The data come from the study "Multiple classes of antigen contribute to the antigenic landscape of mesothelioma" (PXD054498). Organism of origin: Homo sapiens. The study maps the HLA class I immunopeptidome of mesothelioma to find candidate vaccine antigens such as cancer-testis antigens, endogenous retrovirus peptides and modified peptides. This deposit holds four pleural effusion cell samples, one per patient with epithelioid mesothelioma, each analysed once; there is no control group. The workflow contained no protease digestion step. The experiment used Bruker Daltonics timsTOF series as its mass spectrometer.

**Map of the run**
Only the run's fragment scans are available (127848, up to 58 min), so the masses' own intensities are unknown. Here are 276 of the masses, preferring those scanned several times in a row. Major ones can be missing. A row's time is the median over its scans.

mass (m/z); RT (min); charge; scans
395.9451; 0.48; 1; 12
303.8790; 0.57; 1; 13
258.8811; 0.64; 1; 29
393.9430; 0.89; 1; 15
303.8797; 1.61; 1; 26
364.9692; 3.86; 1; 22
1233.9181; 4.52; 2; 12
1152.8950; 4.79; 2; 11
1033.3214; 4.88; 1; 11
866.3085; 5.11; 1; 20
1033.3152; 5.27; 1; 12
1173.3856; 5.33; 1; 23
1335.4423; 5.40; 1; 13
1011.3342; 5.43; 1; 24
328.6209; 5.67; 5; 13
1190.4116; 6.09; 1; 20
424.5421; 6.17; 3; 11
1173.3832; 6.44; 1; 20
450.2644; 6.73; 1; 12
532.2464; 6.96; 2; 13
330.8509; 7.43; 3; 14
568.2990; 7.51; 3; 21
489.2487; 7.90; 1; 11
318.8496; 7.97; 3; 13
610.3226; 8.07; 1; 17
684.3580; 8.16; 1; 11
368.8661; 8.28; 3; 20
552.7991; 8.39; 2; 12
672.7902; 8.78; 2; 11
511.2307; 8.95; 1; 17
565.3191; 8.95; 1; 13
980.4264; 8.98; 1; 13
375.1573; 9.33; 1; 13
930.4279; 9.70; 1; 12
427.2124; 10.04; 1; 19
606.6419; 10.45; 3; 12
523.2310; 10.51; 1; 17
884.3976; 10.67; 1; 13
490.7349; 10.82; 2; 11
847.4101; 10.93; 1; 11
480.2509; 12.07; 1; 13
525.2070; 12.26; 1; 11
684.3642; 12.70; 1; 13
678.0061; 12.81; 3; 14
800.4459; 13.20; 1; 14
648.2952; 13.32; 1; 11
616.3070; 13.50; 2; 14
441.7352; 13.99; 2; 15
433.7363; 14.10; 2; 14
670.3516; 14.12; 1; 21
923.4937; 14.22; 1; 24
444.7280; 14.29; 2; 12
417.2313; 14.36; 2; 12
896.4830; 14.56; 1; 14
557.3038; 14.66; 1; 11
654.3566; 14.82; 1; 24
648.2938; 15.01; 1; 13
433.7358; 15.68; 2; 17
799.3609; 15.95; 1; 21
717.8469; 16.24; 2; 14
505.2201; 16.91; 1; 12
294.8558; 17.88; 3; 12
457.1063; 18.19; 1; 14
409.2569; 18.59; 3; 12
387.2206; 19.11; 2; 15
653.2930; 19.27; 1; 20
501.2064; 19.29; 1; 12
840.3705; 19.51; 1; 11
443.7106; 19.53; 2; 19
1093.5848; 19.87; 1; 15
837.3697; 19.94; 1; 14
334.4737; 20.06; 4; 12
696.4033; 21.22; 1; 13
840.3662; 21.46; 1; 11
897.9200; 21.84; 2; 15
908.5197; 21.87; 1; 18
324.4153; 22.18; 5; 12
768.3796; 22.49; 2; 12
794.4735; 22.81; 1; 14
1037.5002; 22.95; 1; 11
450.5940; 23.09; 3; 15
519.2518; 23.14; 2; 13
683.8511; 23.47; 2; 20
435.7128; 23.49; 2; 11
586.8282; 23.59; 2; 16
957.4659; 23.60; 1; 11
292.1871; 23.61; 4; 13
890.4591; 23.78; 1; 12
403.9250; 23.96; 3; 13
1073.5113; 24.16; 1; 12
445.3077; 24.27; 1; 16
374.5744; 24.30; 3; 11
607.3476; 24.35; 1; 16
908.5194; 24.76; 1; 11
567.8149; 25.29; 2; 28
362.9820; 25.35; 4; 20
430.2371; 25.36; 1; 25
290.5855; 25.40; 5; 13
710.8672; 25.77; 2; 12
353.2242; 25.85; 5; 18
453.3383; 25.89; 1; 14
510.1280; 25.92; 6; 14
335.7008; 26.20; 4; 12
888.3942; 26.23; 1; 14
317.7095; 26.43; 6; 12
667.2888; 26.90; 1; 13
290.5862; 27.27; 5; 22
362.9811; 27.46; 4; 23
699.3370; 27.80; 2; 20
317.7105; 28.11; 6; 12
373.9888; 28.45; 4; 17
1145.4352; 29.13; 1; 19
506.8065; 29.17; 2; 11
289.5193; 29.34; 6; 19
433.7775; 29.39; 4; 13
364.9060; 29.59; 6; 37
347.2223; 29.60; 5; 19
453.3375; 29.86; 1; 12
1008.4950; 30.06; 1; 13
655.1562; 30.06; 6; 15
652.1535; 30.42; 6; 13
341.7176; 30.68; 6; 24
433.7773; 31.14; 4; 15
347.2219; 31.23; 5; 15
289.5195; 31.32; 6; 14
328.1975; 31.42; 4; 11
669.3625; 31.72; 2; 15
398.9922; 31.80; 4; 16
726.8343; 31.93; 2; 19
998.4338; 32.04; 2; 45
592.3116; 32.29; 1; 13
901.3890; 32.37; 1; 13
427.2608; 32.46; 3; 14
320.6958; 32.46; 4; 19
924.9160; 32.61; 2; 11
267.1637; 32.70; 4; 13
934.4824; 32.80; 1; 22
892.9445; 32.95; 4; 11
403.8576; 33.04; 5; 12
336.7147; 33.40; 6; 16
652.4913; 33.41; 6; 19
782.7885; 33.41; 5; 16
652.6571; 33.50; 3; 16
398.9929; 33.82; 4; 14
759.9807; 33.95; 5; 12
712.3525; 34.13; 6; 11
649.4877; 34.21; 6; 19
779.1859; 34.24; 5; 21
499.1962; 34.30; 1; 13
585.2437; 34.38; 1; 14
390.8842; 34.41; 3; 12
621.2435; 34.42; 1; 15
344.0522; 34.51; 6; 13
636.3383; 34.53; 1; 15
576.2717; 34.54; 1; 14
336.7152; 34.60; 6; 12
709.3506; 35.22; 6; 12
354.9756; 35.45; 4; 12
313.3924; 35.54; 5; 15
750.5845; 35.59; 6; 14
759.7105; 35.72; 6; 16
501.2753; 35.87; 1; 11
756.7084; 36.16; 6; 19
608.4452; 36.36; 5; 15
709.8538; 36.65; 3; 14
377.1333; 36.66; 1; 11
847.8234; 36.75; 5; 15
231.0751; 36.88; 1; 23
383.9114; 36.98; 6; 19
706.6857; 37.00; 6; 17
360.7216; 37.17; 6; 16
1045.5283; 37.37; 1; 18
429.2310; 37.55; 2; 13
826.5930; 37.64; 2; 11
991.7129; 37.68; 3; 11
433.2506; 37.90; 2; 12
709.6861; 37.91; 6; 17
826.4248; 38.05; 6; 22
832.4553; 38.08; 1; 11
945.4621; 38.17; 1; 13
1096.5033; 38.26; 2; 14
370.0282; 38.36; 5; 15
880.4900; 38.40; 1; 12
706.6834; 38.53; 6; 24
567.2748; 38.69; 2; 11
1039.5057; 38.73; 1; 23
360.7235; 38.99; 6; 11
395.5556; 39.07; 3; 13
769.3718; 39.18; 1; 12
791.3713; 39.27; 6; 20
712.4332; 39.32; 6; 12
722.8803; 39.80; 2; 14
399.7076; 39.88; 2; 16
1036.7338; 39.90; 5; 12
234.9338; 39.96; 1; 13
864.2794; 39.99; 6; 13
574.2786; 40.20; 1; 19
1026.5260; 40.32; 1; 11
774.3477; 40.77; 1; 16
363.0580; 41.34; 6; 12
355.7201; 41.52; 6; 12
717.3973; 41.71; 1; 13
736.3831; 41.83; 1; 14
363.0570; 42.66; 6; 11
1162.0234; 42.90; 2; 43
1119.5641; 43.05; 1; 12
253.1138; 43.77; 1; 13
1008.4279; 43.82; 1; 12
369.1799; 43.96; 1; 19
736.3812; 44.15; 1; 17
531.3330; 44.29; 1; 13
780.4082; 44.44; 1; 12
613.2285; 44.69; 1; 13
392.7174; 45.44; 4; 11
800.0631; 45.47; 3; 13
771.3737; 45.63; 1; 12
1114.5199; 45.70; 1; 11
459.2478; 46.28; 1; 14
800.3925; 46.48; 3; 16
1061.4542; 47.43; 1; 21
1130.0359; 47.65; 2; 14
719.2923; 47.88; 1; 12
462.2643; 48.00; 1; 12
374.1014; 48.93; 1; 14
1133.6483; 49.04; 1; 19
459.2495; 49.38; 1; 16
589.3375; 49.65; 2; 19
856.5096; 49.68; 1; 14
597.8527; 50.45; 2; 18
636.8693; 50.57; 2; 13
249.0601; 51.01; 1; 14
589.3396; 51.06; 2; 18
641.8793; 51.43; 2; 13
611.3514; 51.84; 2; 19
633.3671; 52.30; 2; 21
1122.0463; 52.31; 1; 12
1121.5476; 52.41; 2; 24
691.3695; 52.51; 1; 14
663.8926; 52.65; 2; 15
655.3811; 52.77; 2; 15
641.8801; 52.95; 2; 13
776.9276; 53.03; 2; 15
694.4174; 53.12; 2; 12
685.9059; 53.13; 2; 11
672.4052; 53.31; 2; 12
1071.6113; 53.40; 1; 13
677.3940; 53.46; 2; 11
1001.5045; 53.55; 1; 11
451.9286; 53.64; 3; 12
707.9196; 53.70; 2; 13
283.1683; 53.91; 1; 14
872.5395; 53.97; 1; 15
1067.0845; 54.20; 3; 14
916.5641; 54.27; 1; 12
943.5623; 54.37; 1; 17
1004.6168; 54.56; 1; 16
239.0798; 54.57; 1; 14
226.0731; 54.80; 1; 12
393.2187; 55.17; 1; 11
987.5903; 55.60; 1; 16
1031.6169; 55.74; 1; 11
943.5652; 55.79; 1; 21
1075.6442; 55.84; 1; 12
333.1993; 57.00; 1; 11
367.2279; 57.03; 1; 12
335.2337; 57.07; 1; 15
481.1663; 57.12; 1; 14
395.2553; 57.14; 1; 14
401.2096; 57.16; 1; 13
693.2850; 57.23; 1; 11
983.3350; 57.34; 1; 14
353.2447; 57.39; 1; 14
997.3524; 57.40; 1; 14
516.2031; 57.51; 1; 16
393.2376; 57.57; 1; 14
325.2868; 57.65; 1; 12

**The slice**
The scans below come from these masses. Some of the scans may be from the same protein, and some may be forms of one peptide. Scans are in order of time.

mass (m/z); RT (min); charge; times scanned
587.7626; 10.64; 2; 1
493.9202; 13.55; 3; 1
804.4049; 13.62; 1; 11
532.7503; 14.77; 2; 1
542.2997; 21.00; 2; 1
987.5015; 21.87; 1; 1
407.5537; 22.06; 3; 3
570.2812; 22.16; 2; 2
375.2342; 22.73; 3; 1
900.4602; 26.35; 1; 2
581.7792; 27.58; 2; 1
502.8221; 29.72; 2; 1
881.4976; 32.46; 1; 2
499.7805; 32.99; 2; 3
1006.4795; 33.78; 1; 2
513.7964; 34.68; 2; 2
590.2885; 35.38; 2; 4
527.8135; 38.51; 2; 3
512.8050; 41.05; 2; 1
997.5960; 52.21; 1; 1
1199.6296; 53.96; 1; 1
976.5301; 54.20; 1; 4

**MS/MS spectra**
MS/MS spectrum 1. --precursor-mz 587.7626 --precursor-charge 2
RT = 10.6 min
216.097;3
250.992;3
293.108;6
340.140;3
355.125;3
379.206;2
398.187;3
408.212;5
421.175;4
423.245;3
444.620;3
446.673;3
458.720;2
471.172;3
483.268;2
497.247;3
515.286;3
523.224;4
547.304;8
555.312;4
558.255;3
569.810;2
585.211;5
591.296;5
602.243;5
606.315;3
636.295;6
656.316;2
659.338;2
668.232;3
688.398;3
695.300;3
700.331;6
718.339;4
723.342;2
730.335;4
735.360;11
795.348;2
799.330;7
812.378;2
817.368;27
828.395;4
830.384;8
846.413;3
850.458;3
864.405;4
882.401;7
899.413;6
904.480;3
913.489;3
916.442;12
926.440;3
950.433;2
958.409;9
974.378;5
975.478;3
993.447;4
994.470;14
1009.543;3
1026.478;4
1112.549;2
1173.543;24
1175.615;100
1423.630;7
Peptide call: EEVSKYQEY (0.99)
Source protein: Serine/threonine-protein kinase TBK1 (TBK1, Q9UHD2)
Peak identities:
y(2)-H2O 293.108
y(3)-H2O 421.175
y(7)++ 458.720
y(4)-NH3 585.211
y(4) 602.243
b(6)-H2O 718.339
y(5) 730.335
y(6) 817.368
b(7) 864.405
y(7)-NH3 899.413
y(7) 916.442
b(8) 993.447

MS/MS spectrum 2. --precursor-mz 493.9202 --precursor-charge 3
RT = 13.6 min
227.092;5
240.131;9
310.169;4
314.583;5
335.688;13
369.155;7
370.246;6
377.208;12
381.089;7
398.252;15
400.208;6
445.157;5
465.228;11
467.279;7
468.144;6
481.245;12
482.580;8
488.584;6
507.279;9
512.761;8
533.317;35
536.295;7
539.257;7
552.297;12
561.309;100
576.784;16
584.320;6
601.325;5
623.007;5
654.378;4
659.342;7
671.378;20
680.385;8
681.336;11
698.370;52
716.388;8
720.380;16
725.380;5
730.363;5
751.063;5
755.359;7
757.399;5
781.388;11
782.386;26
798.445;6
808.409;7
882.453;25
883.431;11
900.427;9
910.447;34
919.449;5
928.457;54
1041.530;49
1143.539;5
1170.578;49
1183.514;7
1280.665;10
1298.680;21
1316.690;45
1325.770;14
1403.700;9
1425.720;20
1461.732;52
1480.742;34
Peptide call: RQIYHTELEKY (0.99)
Source protein: Pre-B-cell leukemia transcription factor 1 (PBX1, P40424) (or a close relative)
Peak identities:
y(2) 310.169
a(3) 370.246
b(3) 398.252
b(6)++ 400.208
b(8)-NH3++ 512.761
a(4) 533.317
y(4) 552.297
b(4) 561.309
b(9)-H2O++ 576.784
y(5) 681.336
b(5) 698.370
b(6)-H2O 781.388
y(6) 782.386
b(7)-H2O 910.447
y(7) 919.449
b(7) 928.457
b(8) 1041.530
b(9) 1170.578
b(10)-H2O 1280.665
b(10) 1298.680

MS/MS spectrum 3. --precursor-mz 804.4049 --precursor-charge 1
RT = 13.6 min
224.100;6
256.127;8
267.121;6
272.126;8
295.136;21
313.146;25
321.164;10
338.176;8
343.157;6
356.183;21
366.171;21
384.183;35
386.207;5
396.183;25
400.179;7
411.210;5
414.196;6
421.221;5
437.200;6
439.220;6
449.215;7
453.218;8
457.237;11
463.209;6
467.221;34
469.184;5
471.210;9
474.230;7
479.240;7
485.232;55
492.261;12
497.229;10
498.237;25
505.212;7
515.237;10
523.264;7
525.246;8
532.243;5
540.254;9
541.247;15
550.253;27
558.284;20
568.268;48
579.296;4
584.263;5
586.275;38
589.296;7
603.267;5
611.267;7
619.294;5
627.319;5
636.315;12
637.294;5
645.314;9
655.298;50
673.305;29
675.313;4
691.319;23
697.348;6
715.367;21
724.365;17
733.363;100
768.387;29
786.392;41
Peptide call: APGSATTSL (0.99)
Source protein: Sialoadhesin (SIGLEC1, Q9BZZ2)
Peak identities:
b(4)-H2O 295.136
b(4) 313.146
a(5) 356.183
b(5)-H2O 366.171
b(5) 384.183
int PGSAT 414.196
y(4) 421.221
a(6) 457.237
b(6)-H2O 467.221
b(6) 485.232
y(5) 492.261
int PGSATT 515.237
a(7) 558.284
b(7)-H2O 568.268
y(6) 579.296
b(7) 586.275
y(7) 636.315
a(8) 645.314
b(8)-H2O 655.298
b(8) 673.305
y(8) 733.363
prec-H2O 786.392

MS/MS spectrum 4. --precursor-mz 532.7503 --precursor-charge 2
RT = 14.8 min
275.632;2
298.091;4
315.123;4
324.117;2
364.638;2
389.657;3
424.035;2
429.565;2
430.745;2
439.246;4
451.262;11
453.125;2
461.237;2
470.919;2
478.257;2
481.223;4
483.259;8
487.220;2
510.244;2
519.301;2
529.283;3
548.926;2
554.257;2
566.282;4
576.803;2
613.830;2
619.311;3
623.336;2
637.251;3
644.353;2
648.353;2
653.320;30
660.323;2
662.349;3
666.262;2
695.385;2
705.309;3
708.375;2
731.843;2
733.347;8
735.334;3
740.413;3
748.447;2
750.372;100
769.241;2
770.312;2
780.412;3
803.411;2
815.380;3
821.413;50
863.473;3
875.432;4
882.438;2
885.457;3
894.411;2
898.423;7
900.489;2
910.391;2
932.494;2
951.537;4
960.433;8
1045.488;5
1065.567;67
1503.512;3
Peptide call: NEAPSDLRY (0.99)
Source protein: Sialoadhesin (SIGLEC1, Q9BZZ2)
Peak identities:
b(3) 315.123
y(3) 451.262
y(4) 566.282
y(5) 653.320
y(6)-NH3 733.347
y(6) 750.372
y(7)-H2O 803.411
y(7) 821.413

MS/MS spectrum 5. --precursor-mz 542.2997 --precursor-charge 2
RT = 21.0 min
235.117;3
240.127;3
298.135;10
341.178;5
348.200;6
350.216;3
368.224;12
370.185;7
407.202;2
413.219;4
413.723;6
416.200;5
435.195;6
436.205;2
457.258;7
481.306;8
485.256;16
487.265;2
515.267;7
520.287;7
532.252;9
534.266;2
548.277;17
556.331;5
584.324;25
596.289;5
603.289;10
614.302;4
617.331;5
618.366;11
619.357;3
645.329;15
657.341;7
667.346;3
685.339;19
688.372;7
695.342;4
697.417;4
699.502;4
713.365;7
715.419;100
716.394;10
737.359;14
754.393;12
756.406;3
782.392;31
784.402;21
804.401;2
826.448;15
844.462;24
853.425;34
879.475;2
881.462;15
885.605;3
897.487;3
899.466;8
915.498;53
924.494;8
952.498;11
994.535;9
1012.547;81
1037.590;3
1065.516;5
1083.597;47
Peptide call: APAEPHIHVL (0.99)
Source protein: Sialoadhesin (SIGLEC1, Q9BZZ2)
Peak identities:
int PH 235.117
b(3) 240.127
int PAE 298.135
int PHI 348.200
y(3)-H2O 350.216
y(3) 368.224
y(7)-H2O++ 413.723
int AEPH 435.195
int AEPH iso1 436.205
y(4) 481.306
int PHIH 485.256
int PAEPH 532.252
int PHIHV 584.324
b(6) 603.289
y(5) 618.366
int PAEPHI 645.329
y(6) 715.419
y(7)-H2O 826.448
y(7) 844.462
b(8) 853.425
y(8)-H2O 897.487
y(8) 915.498
a(9) 924.494
b(9) 952.498
y(9)-H2O 994.535
y(9) 1012.547
prec 1083.597

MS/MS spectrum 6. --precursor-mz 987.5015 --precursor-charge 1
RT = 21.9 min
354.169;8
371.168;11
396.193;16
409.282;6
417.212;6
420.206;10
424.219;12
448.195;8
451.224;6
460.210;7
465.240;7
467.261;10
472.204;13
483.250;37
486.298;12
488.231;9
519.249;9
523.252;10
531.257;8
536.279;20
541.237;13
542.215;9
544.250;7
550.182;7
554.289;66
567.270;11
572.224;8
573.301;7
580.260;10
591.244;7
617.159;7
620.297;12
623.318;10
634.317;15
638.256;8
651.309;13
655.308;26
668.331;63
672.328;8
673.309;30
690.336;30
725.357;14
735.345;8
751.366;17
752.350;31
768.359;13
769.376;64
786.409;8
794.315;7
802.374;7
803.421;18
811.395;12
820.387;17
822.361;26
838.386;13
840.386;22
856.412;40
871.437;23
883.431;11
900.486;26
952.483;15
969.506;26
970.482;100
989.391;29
Peptide call: SPLGQANTSL (0.99)
Source protein: Sialoadhesin (SIGLEC1, Q9BZZ2)
Peak identities:
int GQAN 371.168
b(5)-H2O 465.240
int PLGQA 467.261
b(5) 483.250
y(5)-NH3 488.231
b(6)-H2O 536.279
b(6) 554.289
b(7)-NH3 651.309
b(7) 668.331
y(7)-H2O 672.328
y(7)-NH3 673.309
y(7) 690.336
b(8)-H2O 751.366
b(8)-NH3 752.350
b(8) 769.376
y(8) 803.421
b(9) 856.412
prec-H2O 969.506
prec-NH3 970.482

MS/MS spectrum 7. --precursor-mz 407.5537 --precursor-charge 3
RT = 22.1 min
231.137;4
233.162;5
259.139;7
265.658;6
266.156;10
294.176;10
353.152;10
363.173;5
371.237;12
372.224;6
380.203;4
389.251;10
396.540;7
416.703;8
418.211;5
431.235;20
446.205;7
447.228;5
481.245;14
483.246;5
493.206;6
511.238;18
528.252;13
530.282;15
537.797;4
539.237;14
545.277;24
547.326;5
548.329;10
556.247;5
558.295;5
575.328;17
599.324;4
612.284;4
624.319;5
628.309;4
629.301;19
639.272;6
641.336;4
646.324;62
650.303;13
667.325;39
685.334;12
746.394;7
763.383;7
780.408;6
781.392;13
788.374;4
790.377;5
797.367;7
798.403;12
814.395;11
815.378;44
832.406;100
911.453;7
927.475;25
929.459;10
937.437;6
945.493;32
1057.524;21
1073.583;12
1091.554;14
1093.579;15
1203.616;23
Peptide call: KFIWTNHKF (0.99)
Source protein: NADH dehydrogenase [ubiquinone] 1 alpha subcomplex subunit 12 (NDUFA12, Q9UI09)
Peak identities:
b(2)-NH3 259.139
int HK 266.156
y(2) 294.176
int TNH 353.152
b(3)-H2O 371.237
b(3)-NH3 372.224
int NHK 380.203
b(3) 389.251
y(6)++ 416.703
y(3) 431.235
int FIW 447.228
int TNHK 481.245
y(4)-NH3 528.252
int WTNH 539.237
y(4) 545.277
a(4) 547.326
b(4) 575.328
y(5)-H2O 628.309
y(5)-NH3 629.301
y(5) 646.324
y(6)-H2O 814.395
y(6)-NH3 815.378
y(6) 832.406
b(7) 927.475
y(7) 945.493

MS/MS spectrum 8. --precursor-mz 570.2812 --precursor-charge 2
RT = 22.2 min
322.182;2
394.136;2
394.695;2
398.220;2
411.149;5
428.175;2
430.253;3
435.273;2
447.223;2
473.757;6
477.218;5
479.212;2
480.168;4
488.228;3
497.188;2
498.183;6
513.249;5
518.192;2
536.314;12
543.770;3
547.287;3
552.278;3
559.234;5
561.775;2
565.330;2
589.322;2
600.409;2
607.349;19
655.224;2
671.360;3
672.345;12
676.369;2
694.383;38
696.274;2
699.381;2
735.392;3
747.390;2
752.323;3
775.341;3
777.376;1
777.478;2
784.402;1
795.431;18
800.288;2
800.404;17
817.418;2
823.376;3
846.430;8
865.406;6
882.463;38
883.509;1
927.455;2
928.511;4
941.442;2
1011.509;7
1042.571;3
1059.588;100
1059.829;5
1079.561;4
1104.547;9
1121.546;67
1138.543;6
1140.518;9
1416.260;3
Peptide call: QESTSATLRF (0.99)
Source protein: Sialoadhesin (SIGLEC1, Q9BZZ2)
Peak identities:
y(2) 322.182
y(7)++ 398.220
b(4)-H2O 428.175
y(3) 435.273
y(4) 536.314
prec-NH3++ 561.775
y(5) 607.349
y(6)-H2O 676.369
y(6) 694.383
y(7) 795.431
y(8) 882.463
y(9) 1011.509

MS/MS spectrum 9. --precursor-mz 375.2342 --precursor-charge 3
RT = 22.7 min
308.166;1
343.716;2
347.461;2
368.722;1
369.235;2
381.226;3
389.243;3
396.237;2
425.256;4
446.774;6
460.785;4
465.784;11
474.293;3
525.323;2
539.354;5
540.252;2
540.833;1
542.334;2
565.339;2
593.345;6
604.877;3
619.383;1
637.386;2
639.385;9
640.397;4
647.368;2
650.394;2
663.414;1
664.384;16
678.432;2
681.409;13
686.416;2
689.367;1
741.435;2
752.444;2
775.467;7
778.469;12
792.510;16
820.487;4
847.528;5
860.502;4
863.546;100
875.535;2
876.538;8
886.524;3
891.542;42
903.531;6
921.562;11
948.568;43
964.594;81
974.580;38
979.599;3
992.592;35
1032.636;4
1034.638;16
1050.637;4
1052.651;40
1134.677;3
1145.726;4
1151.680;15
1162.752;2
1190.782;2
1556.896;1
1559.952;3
Peptide call: APRLSRPITL (0.99)
Source protein: Sialoadhesin (SIGLEC1, Q9BZZ2)
Peak identities:
b(3)-NH3 308.166
y(6)++ 343.716
prec-H2O+++ 369.235
b(7)-NH3++ 381.226
b(5) 525.323
b(6)-H2O 663.414
b(6)-NH3 664.384
b(6) 681.409
y(6) 686.416
b(7) 778.469
a(8) 863.546
b(8) 891.542
a(9) 964.594
b(9)-H2O 974.580
b(9) 992.592
y(9)-H2O 1034.638
y(9) 1052.651

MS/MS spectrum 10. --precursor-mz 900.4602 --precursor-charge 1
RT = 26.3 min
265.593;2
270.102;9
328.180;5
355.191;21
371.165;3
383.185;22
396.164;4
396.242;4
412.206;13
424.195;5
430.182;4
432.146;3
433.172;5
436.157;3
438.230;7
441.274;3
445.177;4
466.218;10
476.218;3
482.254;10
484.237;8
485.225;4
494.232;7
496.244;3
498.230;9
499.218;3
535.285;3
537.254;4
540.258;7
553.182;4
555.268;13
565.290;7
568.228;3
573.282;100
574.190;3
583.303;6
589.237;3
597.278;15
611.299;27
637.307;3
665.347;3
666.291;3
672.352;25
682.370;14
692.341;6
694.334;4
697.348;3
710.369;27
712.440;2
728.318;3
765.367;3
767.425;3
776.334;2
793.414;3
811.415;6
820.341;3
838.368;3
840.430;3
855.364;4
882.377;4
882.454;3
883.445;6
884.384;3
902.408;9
Peptide call: VEVPDGITA (0.99)
Source protein: Sialoadhesin (SIGLEC1, Q9BZZ2)
Peak identities:
int PDG 270.102
b(3) 328.180
int PDGI 383.185
y(5) 476.218
int PDGIT 484.237
b(5) 540.258
y(6)-H2O 555.268
y(6) 573.282
b(6) 597.278
y(7) 672.352
a(7) 682.370
b(7)-H2O 692.341
b(7) 710.369
b(8)-H2O 793.414
b(8) 811.415
prec-H2O 882.454
prec-NH3 883.445

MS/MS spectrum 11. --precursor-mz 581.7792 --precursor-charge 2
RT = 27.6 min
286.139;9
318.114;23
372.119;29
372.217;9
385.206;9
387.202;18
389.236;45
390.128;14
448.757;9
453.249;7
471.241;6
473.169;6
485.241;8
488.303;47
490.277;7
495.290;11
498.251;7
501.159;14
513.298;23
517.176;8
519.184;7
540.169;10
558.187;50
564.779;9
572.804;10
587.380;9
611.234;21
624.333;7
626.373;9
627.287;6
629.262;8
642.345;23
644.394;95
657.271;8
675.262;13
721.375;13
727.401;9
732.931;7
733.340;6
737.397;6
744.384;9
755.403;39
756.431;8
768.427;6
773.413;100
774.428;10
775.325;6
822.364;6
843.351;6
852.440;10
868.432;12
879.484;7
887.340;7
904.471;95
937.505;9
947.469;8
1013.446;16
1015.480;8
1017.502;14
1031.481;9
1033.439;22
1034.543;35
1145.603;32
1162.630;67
Peptide call: EEMEGVVKEL (0.99)
Source protein: Serine/threonine-protein kinase TBK1 (TBK1, Q9UHD2)
Peak identities:
int EGV 286.139
int MEG 318.114
b(3)-H2O 372.119
y(3)-NH3 372.217
int EGVV 385.206
y(3) 389.236
b(3) 390.128
y(4) 488.303
b(4)-H2O 501.159
b(4) 519.184
b(5)-H2O 558.187
y(5) 587.380
y(6)-H2O 626.373
y(6) 644.394
b(6) 675.262
y(7)-H2O 755.403
y(7) 773.413
y(7) iso1 774.428
y(8) 904.471
b(9)-H2O 1013.446
y(9)-H2O 1015.480
b(9) 1031.481

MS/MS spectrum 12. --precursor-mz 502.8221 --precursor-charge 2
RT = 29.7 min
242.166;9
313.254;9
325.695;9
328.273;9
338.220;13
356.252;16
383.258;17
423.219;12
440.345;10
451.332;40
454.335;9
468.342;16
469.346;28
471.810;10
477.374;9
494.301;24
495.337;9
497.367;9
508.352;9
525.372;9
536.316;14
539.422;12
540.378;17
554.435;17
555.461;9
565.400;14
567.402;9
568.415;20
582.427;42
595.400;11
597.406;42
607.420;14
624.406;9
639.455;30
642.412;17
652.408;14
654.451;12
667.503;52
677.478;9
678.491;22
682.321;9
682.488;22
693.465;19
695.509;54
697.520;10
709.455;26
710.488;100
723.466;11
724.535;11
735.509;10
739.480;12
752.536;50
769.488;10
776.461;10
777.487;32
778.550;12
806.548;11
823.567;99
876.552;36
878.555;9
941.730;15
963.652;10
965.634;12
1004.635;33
Peptide call: KVKLLIGAY (0.95) / KVKLLQLY (0.05)
More than one peptide fits the precursor and some of the fragments.
Source protein: M-phase phosphoprotein 8 (MPHOSPH8, Q99549)
Peak identities, assuming the first:
a(3) 328.273
b(3) 356.252
y(4) 423.219
b(4)-H2O 451.332
int VKLL 454.335
b(4) 469.346
prec-NH3++ 494.301
y(5) 536.316
a(5) 554.435
b(5)-NH3 565.400
b(5) 582.427
b(6)-NH3 678.491
b(6) 695.509
a(7) 724.535
b(7)-NH3 735.509
b(7) 752.536
y(7) 777.487
b(8)-NH3 806.548
b(8) 823.567
y(8) 876.552
prec 1004.635

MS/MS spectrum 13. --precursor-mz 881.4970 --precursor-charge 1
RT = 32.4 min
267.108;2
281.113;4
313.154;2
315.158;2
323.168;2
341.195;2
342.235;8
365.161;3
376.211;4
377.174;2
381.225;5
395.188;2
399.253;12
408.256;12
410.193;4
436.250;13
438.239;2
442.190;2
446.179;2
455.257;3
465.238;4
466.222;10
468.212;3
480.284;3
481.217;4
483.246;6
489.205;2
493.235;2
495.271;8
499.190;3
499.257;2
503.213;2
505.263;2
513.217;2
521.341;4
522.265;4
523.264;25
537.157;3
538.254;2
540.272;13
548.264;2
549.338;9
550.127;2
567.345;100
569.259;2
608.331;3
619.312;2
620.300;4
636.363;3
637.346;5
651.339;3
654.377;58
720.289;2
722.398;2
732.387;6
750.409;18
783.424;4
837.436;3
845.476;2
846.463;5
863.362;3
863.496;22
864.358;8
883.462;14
Peptide call: QVSPAGPIL (0.99)
Source protein: Sialoadhesin (SIGLEC1, Q9BZZ2)
Peak identities:
b(3) 315.158
int PAGP 323.168
y(3) 342.235
b(4)-NH3 395.188
y(4) 399.253
int PAGPI 436.250
a(5) 455.257
b(5)-H2O 465.238
b(5)-NH3 466.222
b(5) 483.246
b(6)-H2O 522.265
b(6) 540.272
y(6) 567.345
b(7)-H2O 619.312
b(7)-NH3 620.300
y(7)-H2O 636.363
y(7) 654.377
b(8)-H2O 732.387
b(8) 750.409
prec-H2O 863.496

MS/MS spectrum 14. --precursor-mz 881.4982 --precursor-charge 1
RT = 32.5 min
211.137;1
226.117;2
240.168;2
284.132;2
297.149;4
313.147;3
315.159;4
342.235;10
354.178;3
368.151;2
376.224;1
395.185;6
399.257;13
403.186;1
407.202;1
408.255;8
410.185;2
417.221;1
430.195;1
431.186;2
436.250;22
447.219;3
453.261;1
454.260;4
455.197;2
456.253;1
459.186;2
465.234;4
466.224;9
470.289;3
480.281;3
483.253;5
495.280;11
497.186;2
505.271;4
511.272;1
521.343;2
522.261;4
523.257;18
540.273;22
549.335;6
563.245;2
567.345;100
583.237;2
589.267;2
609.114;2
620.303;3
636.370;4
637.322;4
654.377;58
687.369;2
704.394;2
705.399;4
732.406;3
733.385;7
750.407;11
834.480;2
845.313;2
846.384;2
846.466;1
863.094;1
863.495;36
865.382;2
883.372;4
Same precursor as scan 13 and at about the same time. Shared peaks include that scan's b(3), b(5), b(6), b(8), y(3), y(4), y(6) and y(7).
Peptide call: QVSPAGPIL (0.99)
Source protein: Sialoadhesin (SIGLEC1, Q9BZZ2)
Peak identities:
int PAG 226.117
int SPAG 313.147
b(3) 315.159
y(3) 342.235
b(4)-NH3 395.185
y(4) 399.257
int PAGPI 436.250
b(5)-NH3 466.224
y(5) 470.289
b(5) 483.253
b(6)-H2O 522.261
b(6) 540.273
y(6) 567.345
b(7)-NH3 620.303
y(7)-H2O 636.370
b(7) 637.322
y(7) 654.377
b(8)-NH3 733.385
b(8) 750.407
prec-H2O 863.495

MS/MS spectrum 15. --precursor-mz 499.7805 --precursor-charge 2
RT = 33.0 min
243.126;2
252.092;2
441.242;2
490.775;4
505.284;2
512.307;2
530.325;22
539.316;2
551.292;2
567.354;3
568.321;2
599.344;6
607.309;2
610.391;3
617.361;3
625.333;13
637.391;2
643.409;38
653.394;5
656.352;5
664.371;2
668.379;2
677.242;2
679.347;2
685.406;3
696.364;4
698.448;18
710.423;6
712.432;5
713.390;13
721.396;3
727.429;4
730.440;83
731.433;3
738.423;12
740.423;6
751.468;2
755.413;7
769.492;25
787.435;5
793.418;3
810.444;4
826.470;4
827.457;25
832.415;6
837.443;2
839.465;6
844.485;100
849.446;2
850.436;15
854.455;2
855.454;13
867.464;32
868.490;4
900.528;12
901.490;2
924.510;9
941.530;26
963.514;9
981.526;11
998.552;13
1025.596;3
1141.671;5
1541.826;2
Peptide call: GPNSLRLEI (0.99)
Source protein: Sialoadhesin (SIGLEC1, Q9BZZ2)
Peak identities:
b(3)-NH3 252.092
prec-H2O++ 490.775
y(4)-H2O 512.307
y(4) 530.325
int PNSLR 568.321
b(6) 625.333
y(5) 643.409
a(7) 710.423
y(6)-H2O 712.432
b(7)-NH3 721.396
y(6) 730.440
y(6) iso1 731.433
b(7) 738.423
y(7)-H2O 826.470
y(7)-NH3 827.457
a(8) 839.465
y(7) 844.485
b(8)-H2O 849.446
b(8)-NH3 850.436
b(8) 867.464
y(8)-NH3 924.510
y(8) 941.530
prec 998.552
Apparently also in the isolation window: VMAPRTVLL (2+, m/z 500.30): b(6) 656.352, y(6) 698.448, b(7) 755.413, y(7) 769.492, b(8) 868.490, y(8) 900.528

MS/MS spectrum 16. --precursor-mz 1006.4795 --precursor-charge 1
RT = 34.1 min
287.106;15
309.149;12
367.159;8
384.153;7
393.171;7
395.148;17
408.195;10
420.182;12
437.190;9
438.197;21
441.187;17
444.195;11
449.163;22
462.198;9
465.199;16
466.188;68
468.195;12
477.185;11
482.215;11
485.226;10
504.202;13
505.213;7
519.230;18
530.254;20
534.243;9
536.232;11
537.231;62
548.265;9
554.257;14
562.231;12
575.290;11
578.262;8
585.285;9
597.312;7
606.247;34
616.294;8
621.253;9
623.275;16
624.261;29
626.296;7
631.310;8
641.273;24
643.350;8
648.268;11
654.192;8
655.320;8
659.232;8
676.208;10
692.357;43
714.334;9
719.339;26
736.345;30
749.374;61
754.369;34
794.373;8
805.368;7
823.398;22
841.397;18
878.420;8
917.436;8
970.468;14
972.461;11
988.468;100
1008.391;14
Peptide call: QEGPAASLSF (0.98)
Source protein: Sialoadhesin (SIGLEC1, Q9BZZ2)
Peak identities:
b(5)-H2O 465.199
b(5)-NH3 466.188
b(6)-H2O 536.232
b(6)-NH3 537.231
b(6) 554.257
b(7)-H2O 623.275
b(7)-NH3 624.261
b(7) 641.273
y(7) 692.357
b(8)-H2O 736.345
y(8) 749.374
b(8) 754.369
b(9)-H2O 823.398
b(9) 841.397
y(9) 878.420
prec-H2O 988.468

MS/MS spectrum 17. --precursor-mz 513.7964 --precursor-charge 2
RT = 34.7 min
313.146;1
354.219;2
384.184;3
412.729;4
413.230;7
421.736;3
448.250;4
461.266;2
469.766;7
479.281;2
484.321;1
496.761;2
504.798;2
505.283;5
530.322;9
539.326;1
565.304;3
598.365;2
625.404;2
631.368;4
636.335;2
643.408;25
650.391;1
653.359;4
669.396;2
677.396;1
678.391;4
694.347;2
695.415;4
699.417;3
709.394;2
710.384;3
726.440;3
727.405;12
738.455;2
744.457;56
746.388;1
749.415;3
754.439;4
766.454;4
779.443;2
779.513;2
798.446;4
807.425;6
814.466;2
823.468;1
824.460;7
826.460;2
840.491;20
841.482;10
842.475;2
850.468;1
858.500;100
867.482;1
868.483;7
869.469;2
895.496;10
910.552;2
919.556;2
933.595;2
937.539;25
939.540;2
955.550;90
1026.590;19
Peptide call: APNTLRLEI (0.99)
Source protein: Sialoadhesin (SIGLEC1, Q9BZZ2)
Peak identities:
int PNT 313.146
b(4) 384.184
b(8)++ 448.250
y(8)-NH3++ 469.766
int TLRL 484.321
prec-H2O++ 504.798
prec-NH3++ 505.283
y(4) 530.322
y(5)-H2O 625.404
b(6)-NH3 636.335
y(5) 643.408
b(6) 653.359
int PNTLRL 695.415
y(6)-H2O 726.440
a(7) 738.455
y(6) 744.457
b(7)-NH3 749.415
b(7) 766.454
y(7)-H2O 840.491
y(7)-NH3 841.482
y(7)-NH3 iso1 842.475
y(7) 858.500
b(8) 895.496
y(8)-H2O 937.539
y(8) 955.550
prec 1026.590

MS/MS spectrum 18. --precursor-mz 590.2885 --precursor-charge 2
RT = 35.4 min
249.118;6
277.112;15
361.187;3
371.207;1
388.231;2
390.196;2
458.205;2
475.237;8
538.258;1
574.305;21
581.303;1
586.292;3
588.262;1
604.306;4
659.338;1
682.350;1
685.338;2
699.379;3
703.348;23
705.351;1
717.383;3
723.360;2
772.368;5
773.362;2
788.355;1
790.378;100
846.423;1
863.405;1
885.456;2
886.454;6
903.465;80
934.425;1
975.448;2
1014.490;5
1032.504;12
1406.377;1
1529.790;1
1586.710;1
Peptide call: FEISEVNRW (0.99)
Source protein: Sialoadhesin (SIGLEC1, Q9BZZ2)
Peak identities:
a(2) 249.118
b(2) 277.112
y(2) 361.187
b(3) 390.196
y(3)-NH3 458.205
y(3) 475.237
y(4) 574.305
b(5)-H2O 588.262
y(5)-H2O 685.338
y(5) 703.348
b(6) 705.351
y(6)-H2O 772.368
y(6)-NH3 773.362
y(6) 790.378
y(7)-H2O 885.456
y(7) 903.465
y(8)-H2O 1014.490
y(8) 1032.504

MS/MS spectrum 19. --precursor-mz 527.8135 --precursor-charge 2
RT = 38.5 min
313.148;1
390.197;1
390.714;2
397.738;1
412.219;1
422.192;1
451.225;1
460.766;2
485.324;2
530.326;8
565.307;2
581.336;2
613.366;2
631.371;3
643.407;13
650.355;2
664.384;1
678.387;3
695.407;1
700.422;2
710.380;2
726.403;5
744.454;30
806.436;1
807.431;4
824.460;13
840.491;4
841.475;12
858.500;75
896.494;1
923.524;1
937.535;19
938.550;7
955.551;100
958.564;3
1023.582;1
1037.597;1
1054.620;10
Peptide call: VPNTLRLEL (0.99)
Source protein: Sialoadhesin (SIGLEC1, Q9BZZ2)
Peak identities:
int PNT 313.148
b(7)++ 397.738
b(4) 412.219
y(4) 530.326
y(5) 643.407
b(6)-NH3 664.384
int PNTLRL 695.407
y(6) 744.454
y(7)-H2O 840.491
y(7)-NH3 841.475
y(7) 858.500
b(8) 923.524
y(8)-H2O 937.535
y(8)-H2O iso1 938.550
y(8) 955.551
prec 1054.620

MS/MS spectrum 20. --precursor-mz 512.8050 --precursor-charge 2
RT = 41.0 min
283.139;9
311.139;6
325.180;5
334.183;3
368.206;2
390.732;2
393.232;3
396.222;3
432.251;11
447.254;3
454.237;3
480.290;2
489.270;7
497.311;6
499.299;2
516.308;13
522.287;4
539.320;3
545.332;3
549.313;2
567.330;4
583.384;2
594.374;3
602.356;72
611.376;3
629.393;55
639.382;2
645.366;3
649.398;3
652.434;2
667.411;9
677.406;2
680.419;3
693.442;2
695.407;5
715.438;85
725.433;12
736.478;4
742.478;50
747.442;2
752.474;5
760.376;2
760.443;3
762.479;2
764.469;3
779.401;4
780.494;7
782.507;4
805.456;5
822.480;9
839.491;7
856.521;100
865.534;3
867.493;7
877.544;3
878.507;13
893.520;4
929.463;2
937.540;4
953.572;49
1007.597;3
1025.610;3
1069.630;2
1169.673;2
Peptide call: APNLLRVEI (0.99)
Source protein: Sialoadhesin (SIGLEC1, Q9BZZ2)
Peak identities:
b(3) 283.139
int PNL 325.180
b(4) 396.222
b(8)++ 447.254
int NLLR 497.311
y(4) 516.308
int PNLLR 594.374
y(5)-H2O 611.376
y(5) 629.393
int PNLLRV 693.442
a(7) 736.478
y(6) 742.478
b(7)-NH3 747.442
b(7) 764.469
y(7)-NH3 839.491
y(7) 856.521
b(8) 893.520
y(8) 953.572

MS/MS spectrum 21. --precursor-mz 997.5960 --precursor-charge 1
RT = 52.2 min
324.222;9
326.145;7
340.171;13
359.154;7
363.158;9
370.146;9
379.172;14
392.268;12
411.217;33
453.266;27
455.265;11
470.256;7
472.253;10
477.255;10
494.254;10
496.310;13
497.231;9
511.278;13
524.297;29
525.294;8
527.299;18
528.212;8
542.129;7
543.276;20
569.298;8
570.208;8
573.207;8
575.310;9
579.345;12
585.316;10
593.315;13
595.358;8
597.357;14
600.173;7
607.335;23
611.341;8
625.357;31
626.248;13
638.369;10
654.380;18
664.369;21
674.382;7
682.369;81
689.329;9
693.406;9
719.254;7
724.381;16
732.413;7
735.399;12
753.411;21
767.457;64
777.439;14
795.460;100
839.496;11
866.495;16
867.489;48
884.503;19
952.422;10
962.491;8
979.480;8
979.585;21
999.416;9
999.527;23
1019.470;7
Peptide call: LPLEATGLAL (0.90)
Source protein: Monocyte differentiation antigen CD14 (CD14, P08571)
Peak identities:
b(3) 324.222
int EATG 359.154
int PLEA 411.217
b(4) 453.266
a(5) 496.310
b(5) 524.297
b(5) iso1 525.294
y(6)-H2O 527.299
int PLEATG 569.298
a(6) 597.357
b(6)-H2O 607.335
b(6) 625.357
a(7) 654.380
b(7)-H2O 664.369
y(7) 674.382
b(7) 682.369
a(8) 767.457
b(8)-H2O 777.439
b(8) 795.460
b(9) 866.495
y(9) 884.503
prec-H2O 979.585

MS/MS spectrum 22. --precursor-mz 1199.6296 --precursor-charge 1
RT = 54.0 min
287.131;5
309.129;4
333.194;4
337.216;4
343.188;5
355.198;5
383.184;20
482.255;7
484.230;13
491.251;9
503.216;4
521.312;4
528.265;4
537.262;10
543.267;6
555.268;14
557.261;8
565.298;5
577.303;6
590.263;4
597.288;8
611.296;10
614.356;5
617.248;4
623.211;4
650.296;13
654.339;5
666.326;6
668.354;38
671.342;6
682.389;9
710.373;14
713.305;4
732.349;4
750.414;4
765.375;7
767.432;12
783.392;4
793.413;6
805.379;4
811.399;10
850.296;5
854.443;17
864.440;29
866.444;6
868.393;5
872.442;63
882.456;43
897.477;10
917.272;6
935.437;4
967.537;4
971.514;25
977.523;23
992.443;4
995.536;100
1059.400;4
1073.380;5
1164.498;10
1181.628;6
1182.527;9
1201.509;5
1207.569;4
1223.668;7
Relative to scan 10, this peptide measures about 299.17 Da heavier. Recurring here: that scan's b(6), b(7) and b(8). Moved by the same mass: scan 10's y(6) to 872.442 (y(8) here), y(7) to 971.514 (y(9) here).
Peptide call: VEVPDGITAIW (0.99)
Source protein: Sialoadhesin (SIGLEC1, Q9BZZ2)
Peak identities:
int PDGITA 555.268
b(6) 597.288
b(7) 710.373
b(8)-H2O 793.413
b(8) 811.399
y(8)-H2O 854.443
b(9)-H2O 864.440
y(8) 872.442
b(9) 882.456
a(10) 967.537
y(9) 971.514
b(10)-H2O 977.523
b(10) 995.536
prec-H2O 1181.628

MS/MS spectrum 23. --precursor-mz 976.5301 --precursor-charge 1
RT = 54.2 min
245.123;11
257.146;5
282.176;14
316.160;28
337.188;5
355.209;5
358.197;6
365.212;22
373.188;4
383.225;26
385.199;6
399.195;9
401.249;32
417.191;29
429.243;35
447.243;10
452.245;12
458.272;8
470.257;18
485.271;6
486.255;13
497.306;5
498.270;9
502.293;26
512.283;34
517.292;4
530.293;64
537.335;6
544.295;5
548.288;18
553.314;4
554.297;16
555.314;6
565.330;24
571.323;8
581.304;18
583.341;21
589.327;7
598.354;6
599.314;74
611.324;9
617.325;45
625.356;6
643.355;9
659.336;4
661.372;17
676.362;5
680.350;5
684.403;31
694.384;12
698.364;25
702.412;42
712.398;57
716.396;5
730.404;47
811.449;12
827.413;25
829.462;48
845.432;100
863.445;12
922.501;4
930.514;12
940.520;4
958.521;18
Peptide call: FPALTSLDL (0.99)
Source protein: Monocyte differentiation antigen CD14 (CD14, P08571)
Peak identities:
b(2) 245.123
int PAL 282.176
b(3) 316.160
int PALT 383.225
a(4) 401.249
int TSLD 417.191
b(4) 429.243
y(4) 447.243
int PALTS 470.257
a(5) 502.293
b(5)-H2O 512.283
b(5) 530.293
y(5) 548.288
int PALTSL 583.341
a(6) 589.327
b(6)-H2O 599.314
b(6) 617.325
y(6)-H2O 643.355
y(6) 661.372
a(7) 702.412
b(7)-H2O 712.398
b(7) 730.404
y(8)-H2O 811.449
b(8)-H2O 827.413
y(8) 829.462
b(8) 845.432
prec-H2O 958.521

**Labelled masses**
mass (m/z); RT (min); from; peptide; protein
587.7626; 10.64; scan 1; EEVSKYQEY; TBK1
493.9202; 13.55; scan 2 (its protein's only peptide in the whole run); RQIYHTELEKY; PBX1 (or a close relative) (rests on one peptide)
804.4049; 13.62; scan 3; APGSATTSL; SIGLEC1
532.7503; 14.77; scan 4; NEAPSDLRY; SIGLEC1
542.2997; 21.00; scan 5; APAEPHIHVL; SIGLEC1
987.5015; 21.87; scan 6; SPLGQANTSL; SIGLEC1
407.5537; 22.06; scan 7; KFIWTNHKF; NDUFA12
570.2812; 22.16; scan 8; QESTSATLRF; SIGLEC1
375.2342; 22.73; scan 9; APRLSRPITL; SIGLEC1
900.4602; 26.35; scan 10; VEVPDGITA; SIGLEC1
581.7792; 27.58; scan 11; EEMEGVVKEL; TBK1
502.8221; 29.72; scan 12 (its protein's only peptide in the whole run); KVKLLIGAY; MPHOSPH8 (rests on one peptide)
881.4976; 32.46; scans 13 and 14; QVSPAGPIL; SIGLEC1
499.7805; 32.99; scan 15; GPNSLRLEI; SIGLEC1
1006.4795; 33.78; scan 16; QEGPAASLSF; SIGLEC1
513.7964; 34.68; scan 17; APNTLRLEI; SIGLEC1
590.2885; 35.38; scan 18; FEISEVNRW; SIGLEC1
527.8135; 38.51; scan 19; VPNTLRLEL; SIGLEC1
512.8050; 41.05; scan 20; APNLLRVEI; SIGLEC1
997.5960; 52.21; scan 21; LPLEATGLAL; CD14
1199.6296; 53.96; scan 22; VEVPDGITAIW; SIGLEC1
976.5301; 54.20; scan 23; FPALTSLDL; CD14

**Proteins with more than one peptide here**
- Scans 1 and 11: 2 peptides of Serine/threonine-protein kinase TBK1 (TBK1, Q9UHD2). These scans cover residues 642-650 and 695-704 of its 729 residues.
- Scans 3, 4, 5, 6, 8, 9, 10, 13, 14, 15, 16, 17, 18, 19, 20 and 22: 15 peptides of Sialoadhesin (SIGLEC1, Q9BZZ2). These scans cover residues 49-59, 117-125, 329-337, 350-358, 470-478, 668-676, 938-947, 964-972, 1046-1054, 1157-1166, 1220-1228, 1245-1254, 1302-1311 and 1581-1590 of its 1709 residues.
- Scans 21 and 23: 2 peptides of Monocyte differentiation antigen CD14 (CD14, P08571). These scans cover residues 135-144 and 193-201 of its 375 residues.